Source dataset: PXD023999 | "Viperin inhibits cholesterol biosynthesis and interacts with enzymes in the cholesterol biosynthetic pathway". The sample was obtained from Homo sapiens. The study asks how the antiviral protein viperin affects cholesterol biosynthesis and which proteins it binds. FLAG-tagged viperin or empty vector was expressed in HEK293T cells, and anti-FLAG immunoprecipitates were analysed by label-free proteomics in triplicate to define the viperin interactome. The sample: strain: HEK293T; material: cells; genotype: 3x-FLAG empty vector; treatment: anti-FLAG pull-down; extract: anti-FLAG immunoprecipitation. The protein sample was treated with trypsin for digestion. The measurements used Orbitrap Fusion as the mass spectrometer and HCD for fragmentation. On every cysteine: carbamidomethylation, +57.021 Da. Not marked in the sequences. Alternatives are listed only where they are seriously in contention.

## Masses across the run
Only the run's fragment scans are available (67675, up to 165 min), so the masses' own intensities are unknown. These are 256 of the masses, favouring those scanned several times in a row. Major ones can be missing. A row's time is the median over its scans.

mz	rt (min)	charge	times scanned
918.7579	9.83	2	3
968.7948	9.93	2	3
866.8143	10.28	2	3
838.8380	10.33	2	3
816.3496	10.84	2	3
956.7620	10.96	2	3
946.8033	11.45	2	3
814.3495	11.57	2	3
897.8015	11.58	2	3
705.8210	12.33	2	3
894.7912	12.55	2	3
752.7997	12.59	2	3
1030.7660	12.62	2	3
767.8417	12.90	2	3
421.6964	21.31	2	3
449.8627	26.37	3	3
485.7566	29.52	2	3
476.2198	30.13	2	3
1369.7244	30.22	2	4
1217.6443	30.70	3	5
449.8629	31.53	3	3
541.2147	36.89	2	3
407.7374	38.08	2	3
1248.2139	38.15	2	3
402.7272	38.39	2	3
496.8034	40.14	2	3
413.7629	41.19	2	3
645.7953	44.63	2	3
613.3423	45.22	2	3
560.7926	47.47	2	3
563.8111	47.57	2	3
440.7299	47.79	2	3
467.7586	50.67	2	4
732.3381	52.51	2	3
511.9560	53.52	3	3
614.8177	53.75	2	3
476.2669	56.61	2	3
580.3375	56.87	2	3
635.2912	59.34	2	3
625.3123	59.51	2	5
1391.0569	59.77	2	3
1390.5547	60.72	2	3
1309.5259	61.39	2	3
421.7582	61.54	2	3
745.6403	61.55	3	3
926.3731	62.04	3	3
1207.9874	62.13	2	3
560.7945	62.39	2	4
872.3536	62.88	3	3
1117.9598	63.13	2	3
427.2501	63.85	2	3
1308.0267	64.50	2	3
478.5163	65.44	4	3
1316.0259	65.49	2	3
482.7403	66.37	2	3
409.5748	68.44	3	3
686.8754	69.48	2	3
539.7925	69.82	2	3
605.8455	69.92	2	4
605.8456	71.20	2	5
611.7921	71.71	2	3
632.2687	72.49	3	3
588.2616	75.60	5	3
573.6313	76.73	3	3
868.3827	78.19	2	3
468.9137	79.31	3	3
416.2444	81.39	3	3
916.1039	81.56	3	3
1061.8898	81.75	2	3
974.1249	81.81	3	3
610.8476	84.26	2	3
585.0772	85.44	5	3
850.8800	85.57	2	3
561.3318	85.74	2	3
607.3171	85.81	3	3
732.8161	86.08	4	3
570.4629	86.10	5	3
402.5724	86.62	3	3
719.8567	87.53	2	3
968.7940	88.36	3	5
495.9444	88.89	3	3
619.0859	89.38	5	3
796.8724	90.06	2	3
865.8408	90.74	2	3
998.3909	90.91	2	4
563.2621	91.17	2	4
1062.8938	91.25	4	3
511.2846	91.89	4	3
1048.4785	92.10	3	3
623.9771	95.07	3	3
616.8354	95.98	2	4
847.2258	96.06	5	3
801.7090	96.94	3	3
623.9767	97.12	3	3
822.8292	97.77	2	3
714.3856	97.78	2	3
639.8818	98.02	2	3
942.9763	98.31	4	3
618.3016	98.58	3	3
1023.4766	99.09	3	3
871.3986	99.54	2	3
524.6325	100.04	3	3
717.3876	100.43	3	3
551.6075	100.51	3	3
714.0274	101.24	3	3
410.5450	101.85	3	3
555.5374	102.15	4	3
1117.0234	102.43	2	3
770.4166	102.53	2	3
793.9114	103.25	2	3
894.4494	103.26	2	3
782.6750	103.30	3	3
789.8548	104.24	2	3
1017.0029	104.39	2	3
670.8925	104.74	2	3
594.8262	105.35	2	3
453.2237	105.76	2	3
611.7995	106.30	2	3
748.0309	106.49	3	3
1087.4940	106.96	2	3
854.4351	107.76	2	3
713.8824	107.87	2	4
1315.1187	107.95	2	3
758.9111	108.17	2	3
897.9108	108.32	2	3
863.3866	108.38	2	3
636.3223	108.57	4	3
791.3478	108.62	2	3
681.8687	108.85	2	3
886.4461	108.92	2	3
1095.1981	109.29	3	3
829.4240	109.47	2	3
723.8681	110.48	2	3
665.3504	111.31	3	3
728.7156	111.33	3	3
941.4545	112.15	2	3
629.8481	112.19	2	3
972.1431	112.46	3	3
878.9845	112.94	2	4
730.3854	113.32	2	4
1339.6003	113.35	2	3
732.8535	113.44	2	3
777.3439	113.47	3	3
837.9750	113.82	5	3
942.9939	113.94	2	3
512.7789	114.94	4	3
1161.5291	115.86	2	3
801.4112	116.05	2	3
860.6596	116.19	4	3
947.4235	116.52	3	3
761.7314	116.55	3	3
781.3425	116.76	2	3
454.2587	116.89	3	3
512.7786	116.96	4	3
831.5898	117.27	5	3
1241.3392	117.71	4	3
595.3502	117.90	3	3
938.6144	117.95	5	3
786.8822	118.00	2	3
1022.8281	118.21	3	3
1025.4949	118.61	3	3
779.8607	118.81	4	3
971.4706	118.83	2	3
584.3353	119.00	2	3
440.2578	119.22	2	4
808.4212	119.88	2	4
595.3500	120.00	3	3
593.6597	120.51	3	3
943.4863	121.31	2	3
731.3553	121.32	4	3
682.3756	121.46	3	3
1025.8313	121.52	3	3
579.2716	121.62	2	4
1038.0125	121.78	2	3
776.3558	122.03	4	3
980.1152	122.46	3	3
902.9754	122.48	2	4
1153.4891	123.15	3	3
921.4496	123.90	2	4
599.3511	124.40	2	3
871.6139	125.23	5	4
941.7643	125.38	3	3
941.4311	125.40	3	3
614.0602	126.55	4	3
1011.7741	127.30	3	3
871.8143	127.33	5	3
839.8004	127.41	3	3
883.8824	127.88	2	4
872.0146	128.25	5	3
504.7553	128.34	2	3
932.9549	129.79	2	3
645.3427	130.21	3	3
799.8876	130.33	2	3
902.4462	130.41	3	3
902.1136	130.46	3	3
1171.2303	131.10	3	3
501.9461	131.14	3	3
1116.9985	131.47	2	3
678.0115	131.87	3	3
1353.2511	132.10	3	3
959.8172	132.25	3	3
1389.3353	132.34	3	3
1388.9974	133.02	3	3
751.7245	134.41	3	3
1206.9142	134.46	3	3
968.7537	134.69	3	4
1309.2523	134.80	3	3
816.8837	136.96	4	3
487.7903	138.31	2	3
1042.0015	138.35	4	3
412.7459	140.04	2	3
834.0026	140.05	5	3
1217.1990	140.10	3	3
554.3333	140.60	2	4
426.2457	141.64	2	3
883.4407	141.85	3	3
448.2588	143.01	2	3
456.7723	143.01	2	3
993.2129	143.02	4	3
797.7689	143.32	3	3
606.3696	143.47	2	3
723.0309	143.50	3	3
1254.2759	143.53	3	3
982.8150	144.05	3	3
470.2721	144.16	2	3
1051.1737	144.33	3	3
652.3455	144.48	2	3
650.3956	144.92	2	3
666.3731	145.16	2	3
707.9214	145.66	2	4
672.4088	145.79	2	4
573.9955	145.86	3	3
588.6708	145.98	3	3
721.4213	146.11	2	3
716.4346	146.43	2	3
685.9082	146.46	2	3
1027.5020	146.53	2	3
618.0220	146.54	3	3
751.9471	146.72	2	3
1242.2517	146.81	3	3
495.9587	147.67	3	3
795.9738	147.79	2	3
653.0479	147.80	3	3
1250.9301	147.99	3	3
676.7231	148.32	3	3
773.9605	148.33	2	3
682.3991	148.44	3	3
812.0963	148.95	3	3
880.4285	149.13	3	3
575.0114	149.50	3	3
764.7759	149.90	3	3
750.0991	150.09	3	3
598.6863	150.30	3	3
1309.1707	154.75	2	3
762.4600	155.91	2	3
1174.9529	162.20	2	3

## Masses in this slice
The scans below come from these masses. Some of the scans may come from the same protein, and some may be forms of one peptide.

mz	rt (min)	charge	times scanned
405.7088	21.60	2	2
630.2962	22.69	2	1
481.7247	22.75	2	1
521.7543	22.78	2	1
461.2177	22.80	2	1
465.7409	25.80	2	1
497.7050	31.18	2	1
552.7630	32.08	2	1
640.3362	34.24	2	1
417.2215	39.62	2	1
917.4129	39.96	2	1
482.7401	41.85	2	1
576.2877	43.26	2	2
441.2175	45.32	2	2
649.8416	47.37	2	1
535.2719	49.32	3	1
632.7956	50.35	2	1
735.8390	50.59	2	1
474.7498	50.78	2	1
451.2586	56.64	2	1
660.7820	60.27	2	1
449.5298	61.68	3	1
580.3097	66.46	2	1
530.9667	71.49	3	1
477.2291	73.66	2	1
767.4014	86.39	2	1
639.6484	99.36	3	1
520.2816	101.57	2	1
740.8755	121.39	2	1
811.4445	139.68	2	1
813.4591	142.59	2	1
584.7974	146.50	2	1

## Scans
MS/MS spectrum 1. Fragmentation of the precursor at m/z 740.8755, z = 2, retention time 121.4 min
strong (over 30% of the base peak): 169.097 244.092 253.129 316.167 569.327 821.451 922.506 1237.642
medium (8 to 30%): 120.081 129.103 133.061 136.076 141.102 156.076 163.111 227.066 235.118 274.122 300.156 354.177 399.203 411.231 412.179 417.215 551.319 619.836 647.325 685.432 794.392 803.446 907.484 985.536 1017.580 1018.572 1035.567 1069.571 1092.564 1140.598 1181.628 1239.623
Best candidate: DQPAFTPSGILTPH (confidence 0.99)
Protein: 5'-3' exoribonuclease 2 (XRN2, Q9H0D6)
Assignments: 120.081 = Imm-F; 141.102 = int. PA-CO; 156.076 = y(1); 169.097 = int. PA; 227.066 = b(2)-NH3; 235.118 = y(2)-H2O; 244.092 = b(2); 253.129 = y(2); 316.167 = int. PAF; 354.177 = y(3); 411.231 = y(8)++; 412.179 = b(4); 417.215 = int. PAFT; 569.327 = int. PSGILT; 803.446 = y(8)-H2O; 821.451 = y(8); 922.506 = y(9); 1069.571 = y(10); 1140.598 = y(11); 1237.642 = y(12)

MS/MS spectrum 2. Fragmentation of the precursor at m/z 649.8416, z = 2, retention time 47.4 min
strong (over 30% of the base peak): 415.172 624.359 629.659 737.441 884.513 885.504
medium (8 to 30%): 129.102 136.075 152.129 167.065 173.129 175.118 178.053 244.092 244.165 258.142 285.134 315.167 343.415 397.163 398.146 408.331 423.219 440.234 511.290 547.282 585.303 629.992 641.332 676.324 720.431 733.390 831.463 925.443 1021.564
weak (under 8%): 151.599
Best candidate: YNHFLAIHQR (confidence 0.99)
Protein: Zinc finger and BTB domain-containing protein 24 (ZBTB24, O43167)
Assignments: 136.075 = Imm-Y; 175.118 = y(1); 285.134 = int. HF; 397.163 = b(3)-H2O; 398.146 = b(3)-NH3; 415.172 = b(3); 440.234 = y(3); 511.290 = y(8)++; 624.359 = y(5); 641.332 = precursor-NH3++; 737.441 = y(6); 884.513 = y(7); 1021.564 = y(8)

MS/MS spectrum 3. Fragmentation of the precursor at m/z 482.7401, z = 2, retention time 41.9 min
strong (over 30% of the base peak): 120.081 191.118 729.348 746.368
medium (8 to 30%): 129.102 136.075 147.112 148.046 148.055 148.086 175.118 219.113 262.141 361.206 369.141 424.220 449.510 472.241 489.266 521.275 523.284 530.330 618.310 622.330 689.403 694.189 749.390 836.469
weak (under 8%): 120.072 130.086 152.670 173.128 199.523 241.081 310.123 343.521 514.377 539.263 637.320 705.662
Best candidate: AFQEQVDK (confidence 0.99)
Protein: Nuclear receptor subfamily 2 group F member 6 (NR2F6, P10588)
Assignments: 120.081 = Imm-F; 129.102 = y(1)-H2O; 130.086 = y(1)-NH3; 147.112 = y(1); 191.118 = a(2); 219.113 = b(2); 262.141 = y(2); 361.206 = y(3); 472.241 = y(4)-NH3; 489.266 = y(4); 618.310 = y(5); 729.348 = y(6)-NH3; 746.368 = y(6)

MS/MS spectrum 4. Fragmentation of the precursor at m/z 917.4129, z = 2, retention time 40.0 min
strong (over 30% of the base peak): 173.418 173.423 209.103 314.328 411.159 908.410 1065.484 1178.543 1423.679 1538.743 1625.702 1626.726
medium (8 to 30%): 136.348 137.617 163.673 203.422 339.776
Best candidate: HASDASSISGSSNTEEVR (confidence 0.60)
Protein: Zinc finger and BTB domain-containing protein 24 (ZBTB24, O43167), if the peptide is right
Assignments: 209.103 = b(2); 411.159 = b(4); 908.410 = precursor-H2O++; 1065.484 = y(10); 1178.543 = y(11); 1423.679 = y(14); 1625.702 = y(16)

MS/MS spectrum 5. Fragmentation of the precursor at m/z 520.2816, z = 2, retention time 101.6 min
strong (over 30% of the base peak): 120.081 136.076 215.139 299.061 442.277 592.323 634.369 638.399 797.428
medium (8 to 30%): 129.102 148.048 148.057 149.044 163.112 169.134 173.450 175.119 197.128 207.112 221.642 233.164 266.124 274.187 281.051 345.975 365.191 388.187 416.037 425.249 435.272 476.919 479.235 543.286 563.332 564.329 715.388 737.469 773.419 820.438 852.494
Best candidate: ELYAQFLR (confidence 0.99)
Protein: TBC1 domain family member 13 (TBC1D13, Q9NVG8)
Assignments: 120.081 = Imm-F; 136.076 = Imm-Y; 175.119 = y(1); 215.139 = a(2); 388.187 = b(3)-H2O; 435.272 = y(3); 563.332 = y(4); 634.369 = y(5); 797.428 = y(6)
Looks chimeric with: GHAVNLLDVPVPVAR [z=3] - 266.124 = b(3); 365.191 = b(4); 442.277 = y(4); 479.235 = b(5); 592.323 = b(6); 638.399 = y(6); 737.469 = y(7); 820.438 = b(8); 852.494 = y(8)

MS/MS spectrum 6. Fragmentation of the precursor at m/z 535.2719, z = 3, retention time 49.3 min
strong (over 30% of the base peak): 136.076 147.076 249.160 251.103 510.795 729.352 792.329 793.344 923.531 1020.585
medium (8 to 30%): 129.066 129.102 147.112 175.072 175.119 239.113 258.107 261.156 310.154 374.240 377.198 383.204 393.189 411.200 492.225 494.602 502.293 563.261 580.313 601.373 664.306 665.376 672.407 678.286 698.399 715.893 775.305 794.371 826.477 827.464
Best candidate: HSLLEHMSLHSGQK (confidence 0.45)
Protein: Zinc finger and BTB domain-containing protein 24 (ZBTB24, O43167), if the peptide is right
Assignments: 129.102 = y(1)-H2O; 147.112 = y(1); 580.313 = b(5); 729.352 = b(13)++
Looks chimeric with: SSTATHPPGPAVQLNK [z=3] - 175.072 = b(2); 261.156 = y(2); 374.240 = y(3); 672.407 = y(6); 826.477 = y(8); 923.531 = y(9); 1020.585 = y(10)

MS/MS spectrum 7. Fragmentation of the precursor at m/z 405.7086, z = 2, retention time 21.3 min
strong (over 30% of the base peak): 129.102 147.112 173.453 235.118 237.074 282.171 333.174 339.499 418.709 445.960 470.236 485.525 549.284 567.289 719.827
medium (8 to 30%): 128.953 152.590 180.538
Best candidate: KDPHGEK (confidence 0.98)
Protein: Death-inducer obliterator 1 (DIDO1, Q9BTC0)
Assignments: 129.102 = y(1)-H2O; 147.112 = y(1); 333.174 = y(3); 470.236 = y(4); 549.284 = y(5)-H2O; 567.289 = y(5)

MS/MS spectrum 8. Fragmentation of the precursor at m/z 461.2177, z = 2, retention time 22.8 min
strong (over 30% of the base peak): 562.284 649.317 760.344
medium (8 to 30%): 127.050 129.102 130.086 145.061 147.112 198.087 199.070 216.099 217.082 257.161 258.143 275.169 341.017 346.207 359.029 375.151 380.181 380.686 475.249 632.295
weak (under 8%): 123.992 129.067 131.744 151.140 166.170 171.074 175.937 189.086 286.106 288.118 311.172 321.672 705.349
Best candidate: GSQSSEAQK (confidence 0.99)
Protein: Nucleolar protein 9 (NOP9, Q86U38)
Assignments: 127.050 = b(2)-H2O; 129.102 = y(1)-H2O; 130.086 = y(1)-NH3; 145.061 = b(2); 147.112 = y(1); 189.086 = int. SE-CO; 198.087 = int. SQ-H2O; 199.070 = int. SE-H2O; 216.099 = int. SQ; 217.082 = int. SE; 257.161 = y(2)-H2O; 258.143 = y(2)-NH3; 275.169 = y(2); 288.118 = int. SEA; 346.207 = y(3); 375.151 = int. SSEA; 380.181 = y(7)-H2O++; 475.249 = y(4); 562.284 = y(5); 632.295 = y(6)-NH3; 649.317 = y(6); 760.344 = y(7)-NH3

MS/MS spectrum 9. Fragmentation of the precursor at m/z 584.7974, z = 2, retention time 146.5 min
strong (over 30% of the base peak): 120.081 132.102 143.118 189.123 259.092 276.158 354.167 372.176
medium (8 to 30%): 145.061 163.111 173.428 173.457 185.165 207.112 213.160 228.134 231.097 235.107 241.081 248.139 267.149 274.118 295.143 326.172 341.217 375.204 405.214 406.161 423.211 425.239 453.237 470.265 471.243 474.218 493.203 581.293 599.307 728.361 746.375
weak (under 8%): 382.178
Best candidate: EEIVQFFSGL (confidence 0.99)
Protein: Heterogeneous nuclear ribonucleoprotein H (HNRNPH1, P31943) (or a close relative)
Assignments: 120.081 = Imm-F; 132.102 = y(1); 145.061 = int. SG; 185.165 = int. IV-CO; 189.123 = y(2); 207.112 = int. FS-CO; 213.160 = int. IV; 228.134 = int. VQ; 231.097 = a(2); 235.107 = int. FS; 241.081 = b(2)-H2O; 259.092 = b(2); 267.149 = int. FF-CO; 276.158 = y(3); 295.143 = int. FF; 341.217 = int. IVQ; 354.167 = b(3)-H2O; 372.176 = b(3); 375.204 = int. VQF; 382.178 = int. FFS; 405.214 = y(4)-H2O; 453.237 = b(4)-H2O; 471.243 = b(4); 581.293 = b(5)-H2O; 599.307 = b(5); 728.361 = b(6)-H2O; 746.375 = b(6)

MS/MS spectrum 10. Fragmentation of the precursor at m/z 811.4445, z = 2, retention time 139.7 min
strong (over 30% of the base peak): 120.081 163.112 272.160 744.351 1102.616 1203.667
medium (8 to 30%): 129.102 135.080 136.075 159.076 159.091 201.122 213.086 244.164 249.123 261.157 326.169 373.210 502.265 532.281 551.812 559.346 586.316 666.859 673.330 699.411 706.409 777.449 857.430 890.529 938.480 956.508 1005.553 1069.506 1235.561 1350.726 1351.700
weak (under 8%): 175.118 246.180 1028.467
Best candidate: TGLFTPDLAFEAIVK (confidence 0.99)
Protein: Dynamin-2 (DNM2, P50570)
Assignments: 120.081 = Imm-F; 129.102 = y(1)-H2O; 159.076 = b(2); 213.086 = int. PD; 244.164 = a(3); 246.180 = y(2); 249.123 = int. FT; 261.157 = int. LF; 272.160 = b(3); 326.169 = int. PDL; 502.265 = b(5)-H2O; 551.812 = y(10)++; 559.346 = y(5); 666.859 = y(12)-H2O++; 706.409 = y(6); 777.449 = y(7); 890.529 = y(8); 1005.553 = y(9); 1102.616 = y(10); 1203.667 = y(11); 1350.726 = y(12)

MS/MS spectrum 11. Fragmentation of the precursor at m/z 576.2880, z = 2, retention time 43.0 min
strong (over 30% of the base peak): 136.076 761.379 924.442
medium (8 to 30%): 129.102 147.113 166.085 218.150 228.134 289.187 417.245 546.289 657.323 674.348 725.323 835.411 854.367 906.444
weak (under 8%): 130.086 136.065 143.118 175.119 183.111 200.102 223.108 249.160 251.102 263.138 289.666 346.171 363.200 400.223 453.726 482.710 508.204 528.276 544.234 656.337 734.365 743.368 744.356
Best candidate: GGLYSQEQAAK (confidence 0.99)
Protein: Guanine nucleotide-binding protein-like 3-like protein (GNL3L, Q9NVN8)
Assignments: 129.102 = y(1)-H2O; 130.086 = y(1)-NH3; 136.076 = Imm-Y; 147.113 = y(1); 200.102 = int. QA; 218.150 = y(2); 223.108 = int. YS-CO; 228.134 = b(3); 251.102 = int. YS; 289.187 = y(3); 400.223 = y(4)-NH3; 417.245 = y(4); 508.204 = int. YSQE; 528.276 = y(5)-H2O; 546.289 = y(5); 656.337 = y(6)-H2O; 657.323 = y(6)-NH3; 674.348 = y(6); 743.368 = y(7)-H2O; 744.356 = y(7)-NH3; 761.379 = y(7); 924.442 = y(8)

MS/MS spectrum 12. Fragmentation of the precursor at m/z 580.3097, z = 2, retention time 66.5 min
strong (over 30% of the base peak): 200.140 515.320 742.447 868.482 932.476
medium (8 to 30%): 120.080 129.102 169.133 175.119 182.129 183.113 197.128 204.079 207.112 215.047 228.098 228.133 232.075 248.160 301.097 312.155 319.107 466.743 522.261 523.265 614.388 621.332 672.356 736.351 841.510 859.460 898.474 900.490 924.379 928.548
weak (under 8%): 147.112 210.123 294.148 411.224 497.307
Best candidate: ACSVGAVPGITK (confidence 0.99)
Protein: Guanine nucleotide-binding protein-like 3-like protein (GNL3L, Q9NVN8)
Assignments: 129.102 = y(1)-H2O; 147.112 = y(1); 169.133 = int. VP-CO; 197.128 = int. VP; 204.079 = a(2); 228.133 = int. VGA; 232.075 = b(2); 248.160 = y(2); 301.097 = b(3)-H2O; 319.107 = b(3); 497.307 = y(5)-H2O; 515.320 = y(5); 614.388 = y(6); 742.447 = y(8); 841.510 = y(9); 928.548 = y(10)

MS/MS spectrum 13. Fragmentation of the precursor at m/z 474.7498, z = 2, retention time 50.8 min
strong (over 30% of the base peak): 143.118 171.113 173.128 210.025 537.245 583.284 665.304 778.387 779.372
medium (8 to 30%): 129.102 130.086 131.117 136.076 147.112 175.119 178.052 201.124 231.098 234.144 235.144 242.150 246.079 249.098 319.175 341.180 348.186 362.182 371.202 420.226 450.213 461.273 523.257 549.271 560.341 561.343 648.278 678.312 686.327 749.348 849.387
Best candidate: AVLQSMSGR (confidence 0.99)
Protein: Chromodomain-helicase-DNA-binding protein 8 (CHD8, Q9HCK8) (or a close relative)
Assignments: 143.118 = a(2); 171.113 = b(2); 175.119 = y(1); 242.150 = int. LQ; 319.175 = y(3); 450.213 = y(4); 537.245 = y(5); 648.278 = y(6)-NH3; 665.304 = y(6); 778.387 = y(7)

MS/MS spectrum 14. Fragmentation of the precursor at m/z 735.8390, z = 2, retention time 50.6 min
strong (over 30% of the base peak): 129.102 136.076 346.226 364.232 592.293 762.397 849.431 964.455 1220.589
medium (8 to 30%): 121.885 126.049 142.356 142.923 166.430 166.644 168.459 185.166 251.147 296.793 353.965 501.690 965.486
Best candidate: YSGAQDSGIGSDSVK (confidence 0.90)
Protein: Intermembrane lipid transfer protein VPS13B (VPS13B, Q7Z7G8)
Assignments: 129.102 = y(1)-H2O; 136.076 = Imm-Y; 592.293 = y(6); 762.397 = y(8); 849.431 = y(9); 964.455 = y(10)

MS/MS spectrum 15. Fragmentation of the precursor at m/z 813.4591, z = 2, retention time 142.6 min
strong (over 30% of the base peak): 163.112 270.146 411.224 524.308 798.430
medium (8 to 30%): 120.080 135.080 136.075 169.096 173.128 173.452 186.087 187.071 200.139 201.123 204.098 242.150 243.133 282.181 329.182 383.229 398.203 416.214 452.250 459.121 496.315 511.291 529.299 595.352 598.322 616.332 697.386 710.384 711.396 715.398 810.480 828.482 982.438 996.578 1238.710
Best candidate: ISSIQSIVPALEIANA (confidence 0.85)
Protein: 60 kDa heat shock protein, mitochondrial (HSPD1, P10809)
Assignments: 173.128 = a(2); 186.087 = y(2)-H2O; 187.071 = y(2)-NH3; 201.123 = b(2); 204.098 = y(2); 270.146 = b(3)-H2O; 282.181 = int. PAL; 329.182 = int. SIQ; 383.229 = b(4)-H2O; 411.224 = int. PALE; 416.214 = int. SSIQ; 511.291 = b(5)-H2O; 524.308 = int. PALEI; 529.299 = b(5); 598.322 = b(6)-H2O; 616.332 = b(6); 711.396 = b(7)-H2O; 798.430 = y(8); 810.480 = b(8)-H2O; 828.482 = b(8); 996.578 = b(10); 1238.710 = b(12)

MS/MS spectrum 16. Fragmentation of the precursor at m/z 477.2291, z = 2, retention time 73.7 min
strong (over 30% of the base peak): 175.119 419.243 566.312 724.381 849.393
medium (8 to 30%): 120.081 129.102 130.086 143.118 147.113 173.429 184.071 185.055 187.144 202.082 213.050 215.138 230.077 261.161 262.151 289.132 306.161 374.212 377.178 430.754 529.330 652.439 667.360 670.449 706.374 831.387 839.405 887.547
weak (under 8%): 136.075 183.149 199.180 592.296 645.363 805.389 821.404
Best candidate: NDGTFLMR (confidence 0.99)
Protein: Protein O-glucosyltransferase 3 (POGLUT3, Q7Z4H8)
Assignments: 120.081 = Imm-F; 175.119 = y(1); 202.082 = a(2); 213.050 = b(2)-NH3; 230.077 = b(2); 261.161 = int. FL; 289.132 = y(2)-NH3; 306.161 = y(2); 419.243 = y(3); 566.312 = y(4); 667.360 = y(5); 706.374 = y(6)-H2O; 724.381 = y(6); 821.404 = y(7)-H2O; 839.405 = y(7)

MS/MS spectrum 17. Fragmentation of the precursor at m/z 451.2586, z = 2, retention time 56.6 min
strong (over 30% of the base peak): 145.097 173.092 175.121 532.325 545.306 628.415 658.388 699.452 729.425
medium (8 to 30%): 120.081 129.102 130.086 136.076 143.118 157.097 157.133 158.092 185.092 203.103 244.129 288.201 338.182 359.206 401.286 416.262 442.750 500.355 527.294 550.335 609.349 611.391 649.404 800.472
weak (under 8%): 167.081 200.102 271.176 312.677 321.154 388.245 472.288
Best candidate: TAALEQLR (confidence 0.99)
Protein: AT-rich interactive domain-containing protein 3B (ARID3B, Q8IVW6)
Assignments: 145.097 = a(2); 158.092 = y(1)-NH3; 173.092 = b(2); 175.121 = y(1); 244.129 = b(3); 271.176 = y(2)-NH3; 288.201 = y(2); 416.262 = y(3); 442.750 = precursor-NH3++; 527.294 = y(4)-H2O; 545.306 = y(4); 658.388 = y(5); 729.425 = y(6)
Looks chimeric with: TTAQVLIR [z=2] - 203.103 = b(2); 401.286 = y(3); 500.355 = y(4); 628.415 = y(5); 699.452 = y(6)

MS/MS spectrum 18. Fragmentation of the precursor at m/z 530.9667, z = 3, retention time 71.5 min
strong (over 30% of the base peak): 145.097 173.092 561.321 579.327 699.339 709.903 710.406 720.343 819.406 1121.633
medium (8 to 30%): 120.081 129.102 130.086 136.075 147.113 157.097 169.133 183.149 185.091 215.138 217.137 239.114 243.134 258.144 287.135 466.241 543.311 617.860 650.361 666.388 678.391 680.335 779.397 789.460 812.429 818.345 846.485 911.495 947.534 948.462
Best candidate: TASPLPLRPDAPVEK (confidence 0.99)
Protein: Chromodomain-helicase-DNA-binding protein 8 (CHD8, Q9HCK8)
Assignments: 129.102 = y(1)-H2O; 130.086 = y(1)-NH3; 145.097 = a(2); 147.113 = y(1); 173.092 = b(2); 258.144 = y(2)-H2O; 543.311 = y(5); 561.321 = y(10)++; 579.327 = int. PLRPD; 617.860 = y(11)++; 650.361 = int. PLRPDA; 666.388 = y(12)++; 709.903 = y(13)++; 710.406 = y(13)++ 13C; 911.495 = y(8); 1121.633 = y(10)

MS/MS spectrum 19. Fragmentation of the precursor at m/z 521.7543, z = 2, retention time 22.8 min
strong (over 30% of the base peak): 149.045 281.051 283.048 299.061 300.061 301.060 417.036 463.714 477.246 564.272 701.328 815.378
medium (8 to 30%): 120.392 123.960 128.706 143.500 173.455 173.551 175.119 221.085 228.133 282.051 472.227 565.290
Best candidate: VQNHSGSSAR (confidence 0.99)
Protein: Leukocyte receptor cluster member 8 (LENG8, Q96PV6)
Assignments: 175.119 = y(1); 228.133 = b(2); 463.714 = y(9)-NH3++; 472.227 = y(9)++; 477.246 = y(5); 564.272 = y(6); 701.328 = y(7); 815.378 = y(8)

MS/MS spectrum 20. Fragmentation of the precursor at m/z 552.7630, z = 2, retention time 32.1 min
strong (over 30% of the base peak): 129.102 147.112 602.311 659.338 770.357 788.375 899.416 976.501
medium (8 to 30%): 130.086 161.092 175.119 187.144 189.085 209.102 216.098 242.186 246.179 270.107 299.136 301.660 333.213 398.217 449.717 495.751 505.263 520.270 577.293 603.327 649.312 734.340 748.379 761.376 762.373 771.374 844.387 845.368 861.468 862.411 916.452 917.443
Best candidate: TSQEGPGDSVK (confidence 0.99)
Protein: Kinesin light chain 4 (KLC4, Q9NSK0)
Assignments: 129.102 = y(1)-H2O; 130.086 = y(1)-NH3; 147.112 = y(1); 161.092 = a(2); 189.085 = b(2); 216.098 = int. SQ; 246.179 = y(2); 270.107 = int. PGD; 299.136 = b(3)-H2O; 301.660 = y(6)++; 333.213 = y(3); 449.717 = y(9)-H2O++; 505.263 = y(5); 602.311 = y(6); 659.338 = y(7); 770.357 = y(8)-H2O; 788.375 = y(8); 899.416 = y(9)-NH3; 916.452 = y(9)

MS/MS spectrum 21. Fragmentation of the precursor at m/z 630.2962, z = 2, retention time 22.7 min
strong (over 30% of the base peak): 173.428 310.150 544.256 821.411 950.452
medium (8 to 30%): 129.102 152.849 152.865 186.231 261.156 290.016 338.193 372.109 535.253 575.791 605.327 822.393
Best candidate: TAHETDKSEGGK (confidence 0.90)
Protein: Chromobox protein homolog 1 (CBX1, P83916)
Assignments: 129.102 = y(1)-H2O; 261.156 = y(3); 310.150 = b(3); 535.253 = y(10)-H2O++; 544.256 = y(10)++; 605.327 = y(6); 821.411 = y(8); 950.452 = y(9)

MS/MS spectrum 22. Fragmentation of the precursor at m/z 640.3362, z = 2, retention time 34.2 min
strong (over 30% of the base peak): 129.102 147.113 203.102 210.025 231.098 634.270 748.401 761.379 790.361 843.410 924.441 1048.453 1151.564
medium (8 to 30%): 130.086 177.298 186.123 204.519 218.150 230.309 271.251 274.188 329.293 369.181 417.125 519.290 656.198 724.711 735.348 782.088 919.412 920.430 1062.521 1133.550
Against scan 11, the neutral mass is about 128.10 Da heavier. Shared peaks include that scan's y(1), y(2), y(7) and y(8).
Best candidate: KGGLYSQEQAAK (confidence 0.99)
Protein: Guanine nucleotide-binding protein-like 3-like protein (GNL3L, Q9NVN8)
Assignments: 129.102 = y(1)-H2O; 130.086 = y(1)-NH3; 147.113 = y(1); 186.123 = b(2); 218.150 = y(2); 519.290 = b(5); 761.379 = y(7); 924.441 = y(8); 1062.521 = b(10); 1133.550 = b(11); 1151.564 = y(11)

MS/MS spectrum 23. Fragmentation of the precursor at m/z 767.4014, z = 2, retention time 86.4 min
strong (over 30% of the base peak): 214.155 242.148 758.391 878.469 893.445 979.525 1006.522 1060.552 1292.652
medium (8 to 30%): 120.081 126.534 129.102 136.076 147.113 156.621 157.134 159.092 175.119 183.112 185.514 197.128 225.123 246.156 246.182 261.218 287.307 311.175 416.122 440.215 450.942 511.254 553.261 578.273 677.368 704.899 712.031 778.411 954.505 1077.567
Best candidate: QLSQALDTSNVMVK (confidence 0.99)
Protein: Inverted formin-2 (INF2, Q27J81)
Assignments: 129.102 = y(1)-H2O; 147.113 = y(1); 214.155 = a(2); 225.123 = b(2)-NH3; 242.148 = b(2); 246.182 = y(2); 311.175 = b(3)-H2O; 440.215 = b(4)-NH3; 511.254 = b(5)-NH3; 677.368 = y(6); 758.391 = precursor-H2O++; 778.411 = y(7); 893.445 = y(8); 1006.522 = y(9); 1060.552 = y(10)-NH3; 1077.567 = y(10); 1292.652 = y(12)

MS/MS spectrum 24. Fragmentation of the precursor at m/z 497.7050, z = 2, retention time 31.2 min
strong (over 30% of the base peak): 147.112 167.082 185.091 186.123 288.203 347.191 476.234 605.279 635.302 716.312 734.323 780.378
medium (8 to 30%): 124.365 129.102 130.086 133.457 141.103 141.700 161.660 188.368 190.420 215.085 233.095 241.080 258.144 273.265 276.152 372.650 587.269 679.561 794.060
Best candidate: EMEEEAEK (confidence 0.99)
Protein: Polyadenylate-binding protein 2 (PABPN1, Q86U42) (or a close relative)
Assignments: 129.102 = y(1)-H2O; 130.086 = y(1)-NH3; 147.112 = y(1); 233.095 = a(2); 258.144 = y(2)-H2O; 276.152 = y(2); 347.191 = y(3); 476.234 = y(4); 587.269 = y(5)-H2O; 605.279 = y(5); 716.312 = y(6)-H2O; 734.323 = y(6)

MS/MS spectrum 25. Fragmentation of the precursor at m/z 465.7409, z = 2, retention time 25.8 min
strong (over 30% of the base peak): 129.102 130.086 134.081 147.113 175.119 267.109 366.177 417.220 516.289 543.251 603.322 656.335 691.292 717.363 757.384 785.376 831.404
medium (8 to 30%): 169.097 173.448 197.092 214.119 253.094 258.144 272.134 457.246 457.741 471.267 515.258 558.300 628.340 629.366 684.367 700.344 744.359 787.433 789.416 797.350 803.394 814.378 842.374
Best candidate: VNNSVQNR (confidence 0.99)
Protein: Zinc finger and BTB domain-containing protein 24 (ZBTB24, O43167)
Assignments: 175.119 = y(1); 197.092 = b(2)-NH3; 214.119 = b(2); 272.134 = y(2)-NH3; 417.220 = y(3); 516.289 = y(4); 603.322 = y(5); 700.344 = y(6)-NH3; 717.363 = y(6); 814.378 = y(7)-NH3; 831.404 = y(7)

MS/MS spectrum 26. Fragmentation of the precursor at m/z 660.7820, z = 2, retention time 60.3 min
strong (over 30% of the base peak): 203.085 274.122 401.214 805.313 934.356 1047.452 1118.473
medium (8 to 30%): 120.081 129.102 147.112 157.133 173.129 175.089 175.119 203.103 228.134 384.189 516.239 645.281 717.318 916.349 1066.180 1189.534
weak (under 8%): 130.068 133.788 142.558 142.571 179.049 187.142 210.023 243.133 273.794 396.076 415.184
Best candidate: MAALECEDPER (confidence 0.99)
Protein: Leukocyte receptor cluster member 8 (LENG8, Q96PV6)
Assignments: 175.089 = a(2); 175.119 = y(1); 203.085 = b(2); 243.133 = int. LE; 274.122 = b(3); 384.189 = y(3)-NH3; 401.214 = y(3); 516.239 = b(5); 645.281 = y(5); 805.313 = b(7); 916.349 = y(7)-H2O; 934.356 = y(7); 1047.452 = y(8); 1118.473 = y(9); 1189.534 = y(10)

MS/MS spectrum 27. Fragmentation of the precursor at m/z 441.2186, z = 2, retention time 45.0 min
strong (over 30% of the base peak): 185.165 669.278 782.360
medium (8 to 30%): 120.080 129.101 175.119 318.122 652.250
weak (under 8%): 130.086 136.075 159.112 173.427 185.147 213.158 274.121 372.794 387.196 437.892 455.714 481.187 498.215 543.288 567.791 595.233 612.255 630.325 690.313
Best candidate: VLGNYCR (confidence 0.99)
Protein: Guanine nucleotide-binding protein-like 3-like protein (GNL3L, Q9NVN8)
Assignments: 136.075 = Imm-Y; 175.119 = y(1); 185.165 = a(2); 213.158 = b(2); 318.122 = y(2)-NH3; 481.187 = y(3)-NH3; 498.215 = y(3); 595.233 = y(4)-NH3; 612.255 = y(4); 652.250 = y(5)-NH3; 669.278 = y(5); 782.360 = y(6)

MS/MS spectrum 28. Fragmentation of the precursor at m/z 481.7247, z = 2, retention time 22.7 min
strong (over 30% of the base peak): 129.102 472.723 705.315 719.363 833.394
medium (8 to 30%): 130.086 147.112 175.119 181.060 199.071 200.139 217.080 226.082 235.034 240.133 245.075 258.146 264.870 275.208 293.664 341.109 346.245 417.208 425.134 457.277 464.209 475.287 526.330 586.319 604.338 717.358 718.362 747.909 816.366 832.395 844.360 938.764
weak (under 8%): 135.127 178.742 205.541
Best candidate: ENDEEAKK (confidence 0.99)
Protein: Protein O-glucosyltransferase 3 (POGLUT3, Q7Z4H8)
Assignments: 129.102 = y(1)-H2O; 130.086 = y(1)-NH3; 147.112 = y(1); 200.139 = int. AK; 217.080 = int. DE-CO; 226.082 = b(2)-H2O; 245.075 = int. DE; 275.208 = y(2); 293.664 = y(5)-H2O++; 341.109 = b(3)-H2O; 346.245 = y(3); 417.208 = y(7)++; 457.277 = y(4)-H2O; 472.723 = precursor-H2O++; 475.287 = y(4); 586.319 = y(5)-H2O; 604.338 = y(5); 719.363 = y(6); 816.366 = y(7)-NH3; 833.394 = y(7)

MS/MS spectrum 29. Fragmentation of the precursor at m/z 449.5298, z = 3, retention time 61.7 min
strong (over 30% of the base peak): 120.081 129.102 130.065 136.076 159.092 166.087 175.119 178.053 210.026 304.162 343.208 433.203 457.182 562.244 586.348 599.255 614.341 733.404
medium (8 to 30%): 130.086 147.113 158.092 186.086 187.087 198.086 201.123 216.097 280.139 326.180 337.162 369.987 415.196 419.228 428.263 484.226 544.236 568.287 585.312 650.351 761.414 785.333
Best candidate: AAHGFDWEEER (confidence 0.99)
Protein: Condensin complex subunit 1 (NCAPD2, Q15021)
Assignments: 120.081 = Imm-F; 158.092 = y(1)-NH3; 159.092 = Imm-W; 175.119 = y(1); 280.139 = b(3); 304.162 = y(2); 337.162 = b(4); 415.196 = y(3)-H2O; 433.203 = y(3); 457.182 = int. HGFD; 484.226 = b(5); 544.236 = y(4)-H2O; 562.244 = y(4); 599.255 = b(6); 785.333 = b(7)

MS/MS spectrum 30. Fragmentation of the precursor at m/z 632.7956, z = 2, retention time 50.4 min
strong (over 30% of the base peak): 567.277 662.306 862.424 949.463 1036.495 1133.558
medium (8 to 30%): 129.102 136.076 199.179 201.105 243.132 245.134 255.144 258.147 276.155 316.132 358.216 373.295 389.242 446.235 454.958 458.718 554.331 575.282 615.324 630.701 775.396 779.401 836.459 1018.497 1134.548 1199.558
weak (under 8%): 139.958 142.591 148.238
Best candidate: MPSSSLSESSPR (confidence 0.99)
Protein: Zinc finger C3H1 domain-containing protein (ZFC3H1, O60293)
Assignments: 201.105 = a(2); 255.144 = y(2)-NH3; 316.132 = b(3); 446.235 = y(4); 567.277 = y(11)++; 575.282 = y(5); 662.306 = y(6); 775.396 = y(7); 862.424 = y(8); 949.463 = y(9); 1018.497 = y(10)-H2O; 1036.495 = y(10); 1133.558 = y(11)

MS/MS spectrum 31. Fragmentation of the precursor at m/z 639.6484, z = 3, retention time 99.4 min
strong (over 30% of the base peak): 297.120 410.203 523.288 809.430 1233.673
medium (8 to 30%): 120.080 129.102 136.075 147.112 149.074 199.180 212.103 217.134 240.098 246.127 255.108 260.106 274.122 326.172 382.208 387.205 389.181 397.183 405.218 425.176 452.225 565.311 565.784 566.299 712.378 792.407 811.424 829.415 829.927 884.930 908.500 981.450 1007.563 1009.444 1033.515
Best candidate: MQTADHPEVVPFLYNR (confidence 0.99)
Protein: Death domain-associated protein 6 (DAXX, Q9UER7)
Assignments: 120.080 = Imm-F; 136.075 = Imm-Y; 260.106 = b(2); 326.172 = int. PEV; 405.218 = y(6)++; 425.176 = int. TADH; 452.225 = y(3); 565.311 = y(4); 712.378 = y(5); 792.407 = y(6)-NH3; 809.430 = y(6); 829.415 = y(14)++; 884.930 = y(15)-NH3++; 908.500 = y(7); 981.450 = a(9); 1007.563 = y(8); 1009.444 = b(9); 1233.673 = y(10)

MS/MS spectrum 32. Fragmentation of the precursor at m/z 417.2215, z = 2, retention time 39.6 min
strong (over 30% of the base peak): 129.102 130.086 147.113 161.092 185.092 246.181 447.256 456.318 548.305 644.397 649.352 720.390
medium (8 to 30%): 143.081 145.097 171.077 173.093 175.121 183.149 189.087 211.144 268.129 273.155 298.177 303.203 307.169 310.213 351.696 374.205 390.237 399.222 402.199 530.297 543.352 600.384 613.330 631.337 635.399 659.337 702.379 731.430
Best candidate: [Acetyl]-AATTGSGVK (confidence 0.99)
Protein: Ubiquitin-conjugating enzyme E2 variant 1 (UBE2V1, Q13404)
Assignments: 129.102 = y(1)-H2O; 130.086 = y(1)-NH3; 145.097 = int. AT-CO; 147.113 = y(1); 173.093 = int. AT; 185.092 = b(2); 246.181 = y(2); 268.129 = b(3)-H2O; 303.203 = y(3); 351.696 = y(8)-H2O++; 390.237 = y(4); 447.256 = y(5); 530.297 = y(6)-H2O; 548.305 = y(6); 631.337 = y(7)-H2O; 649.352 = y(7); 702.379 = y(8)-H2O; 720.390 = y(8)
Looks chimeric with: TSTSPIVK [z=2] - 189.087 = b(2); 456.318 = y(4); 543.352 = y(5); 644.397 = y(6); 731.430 = y(7)

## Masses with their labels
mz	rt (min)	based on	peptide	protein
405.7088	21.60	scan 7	KDPHGEK	DIDO1
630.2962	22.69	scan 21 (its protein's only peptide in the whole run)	TAHETDKSEGGK	CBX1 (rests on one peptide)
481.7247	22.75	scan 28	ENDEEAKK	POGLUT3
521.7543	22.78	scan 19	VQNHSGSSAR	LENG8
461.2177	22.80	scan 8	GSQSSEAQK	NOP9
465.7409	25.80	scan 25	VNNSVQNR	ZBTB24
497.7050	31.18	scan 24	EMEEEAEK	PABPN1 (or a close relative)
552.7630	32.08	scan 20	TSQEGPGDSVK	KLC4
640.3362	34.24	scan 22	KGGLYSQEQAAK	GNL3L
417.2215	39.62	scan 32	[Acetyl]-AATTGSGVK	UBE2V1
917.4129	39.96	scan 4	HASDASSISGSSNTEEVR (uncertain)	ZBTB24, if the peptide is right
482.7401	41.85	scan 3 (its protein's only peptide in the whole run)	AFQEQVDK	NR2F6 (rests on one peptide)
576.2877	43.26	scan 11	GGLYSQEQAAK	GNL3L
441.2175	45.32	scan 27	VLGNYCR	GNL3L
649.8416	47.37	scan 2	YNHFLAIHQR	ZBTB24
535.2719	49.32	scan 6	HSLLEHMSLHSGQK (only a guess)	ZBTB24, if the peptide is right
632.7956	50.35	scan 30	MPSSSLSESSPR	ZFC3H1
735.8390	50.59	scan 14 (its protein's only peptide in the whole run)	YSGAQDSGIGSDSVK	VPS13B (rests on one peptide)
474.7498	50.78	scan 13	AVLQSMSGR	CHD8 (or a close relative)
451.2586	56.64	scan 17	TAALEQLR	ARID3B
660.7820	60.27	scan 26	MAALECEDPER	LENG8
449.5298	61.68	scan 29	AAHGFDWEEER	NCAPD2
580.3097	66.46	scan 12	ACSVGAVPGITK	GNL3L
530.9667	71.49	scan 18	TASPLPLRPDAPVEK	CHD8
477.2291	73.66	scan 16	NDGTFLMR	POGLUT3
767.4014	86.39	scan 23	QLSQALDTSNVMVK	INF2
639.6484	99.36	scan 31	MQTADHPEVVPFLYNR	DAXX
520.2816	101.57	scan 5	ELYAQFLR	TBC1D13
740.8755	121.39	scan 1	DQPAFTPSGILTPH	XRN2
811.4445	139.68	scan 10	TGLFTPDLAFEAIVK	DNM2
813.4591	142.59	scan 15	ISSIQSIVPALEIANA	HSPD1
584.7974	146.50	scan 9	EEIVQFFSGL	HNRNPH1 (or a close relative)

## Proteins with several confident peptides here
- Scans 2 and 25: 2 peptides of Zinc finger and BTB domain-containing protein 24 (ZBTB24, O43167). These scans cover residues 188-195 and 305-314 of its 697 residues. Scans 4 and 6 may belong here too.
- Scans 11, 12, 22 and 27: 4 peptides of Guanine nucleotide-binding protein-like 3-like protein (GNL3L, Q9NVN8). These scans cover residues 239-245, 277-288 and 375-386 of its 582 residues.
- Scans 13 and 18: 2 peptides of Chromodomain-helicase-DNA-binding protein 8 (CHD8, Q9HCK8). These scans cover residues 1280-1288 and 1993-2007 of its 2581 residues. 1 of the peptides could also come from a close relative.
- Scans 16 and 28: 2 peptides of Protein O-glucosyltransferase 3 (POGLUT3, Q7Z4H8). These scans cover residues 96-103 and 432-439 of its 507 residues.
- Scans 19 and 26: 2 peptides of Leukocyte receptor cluster member 8 (LENG8, Q96PV6). These scans cover residues 270-279 and 495-505 of its 800 residues.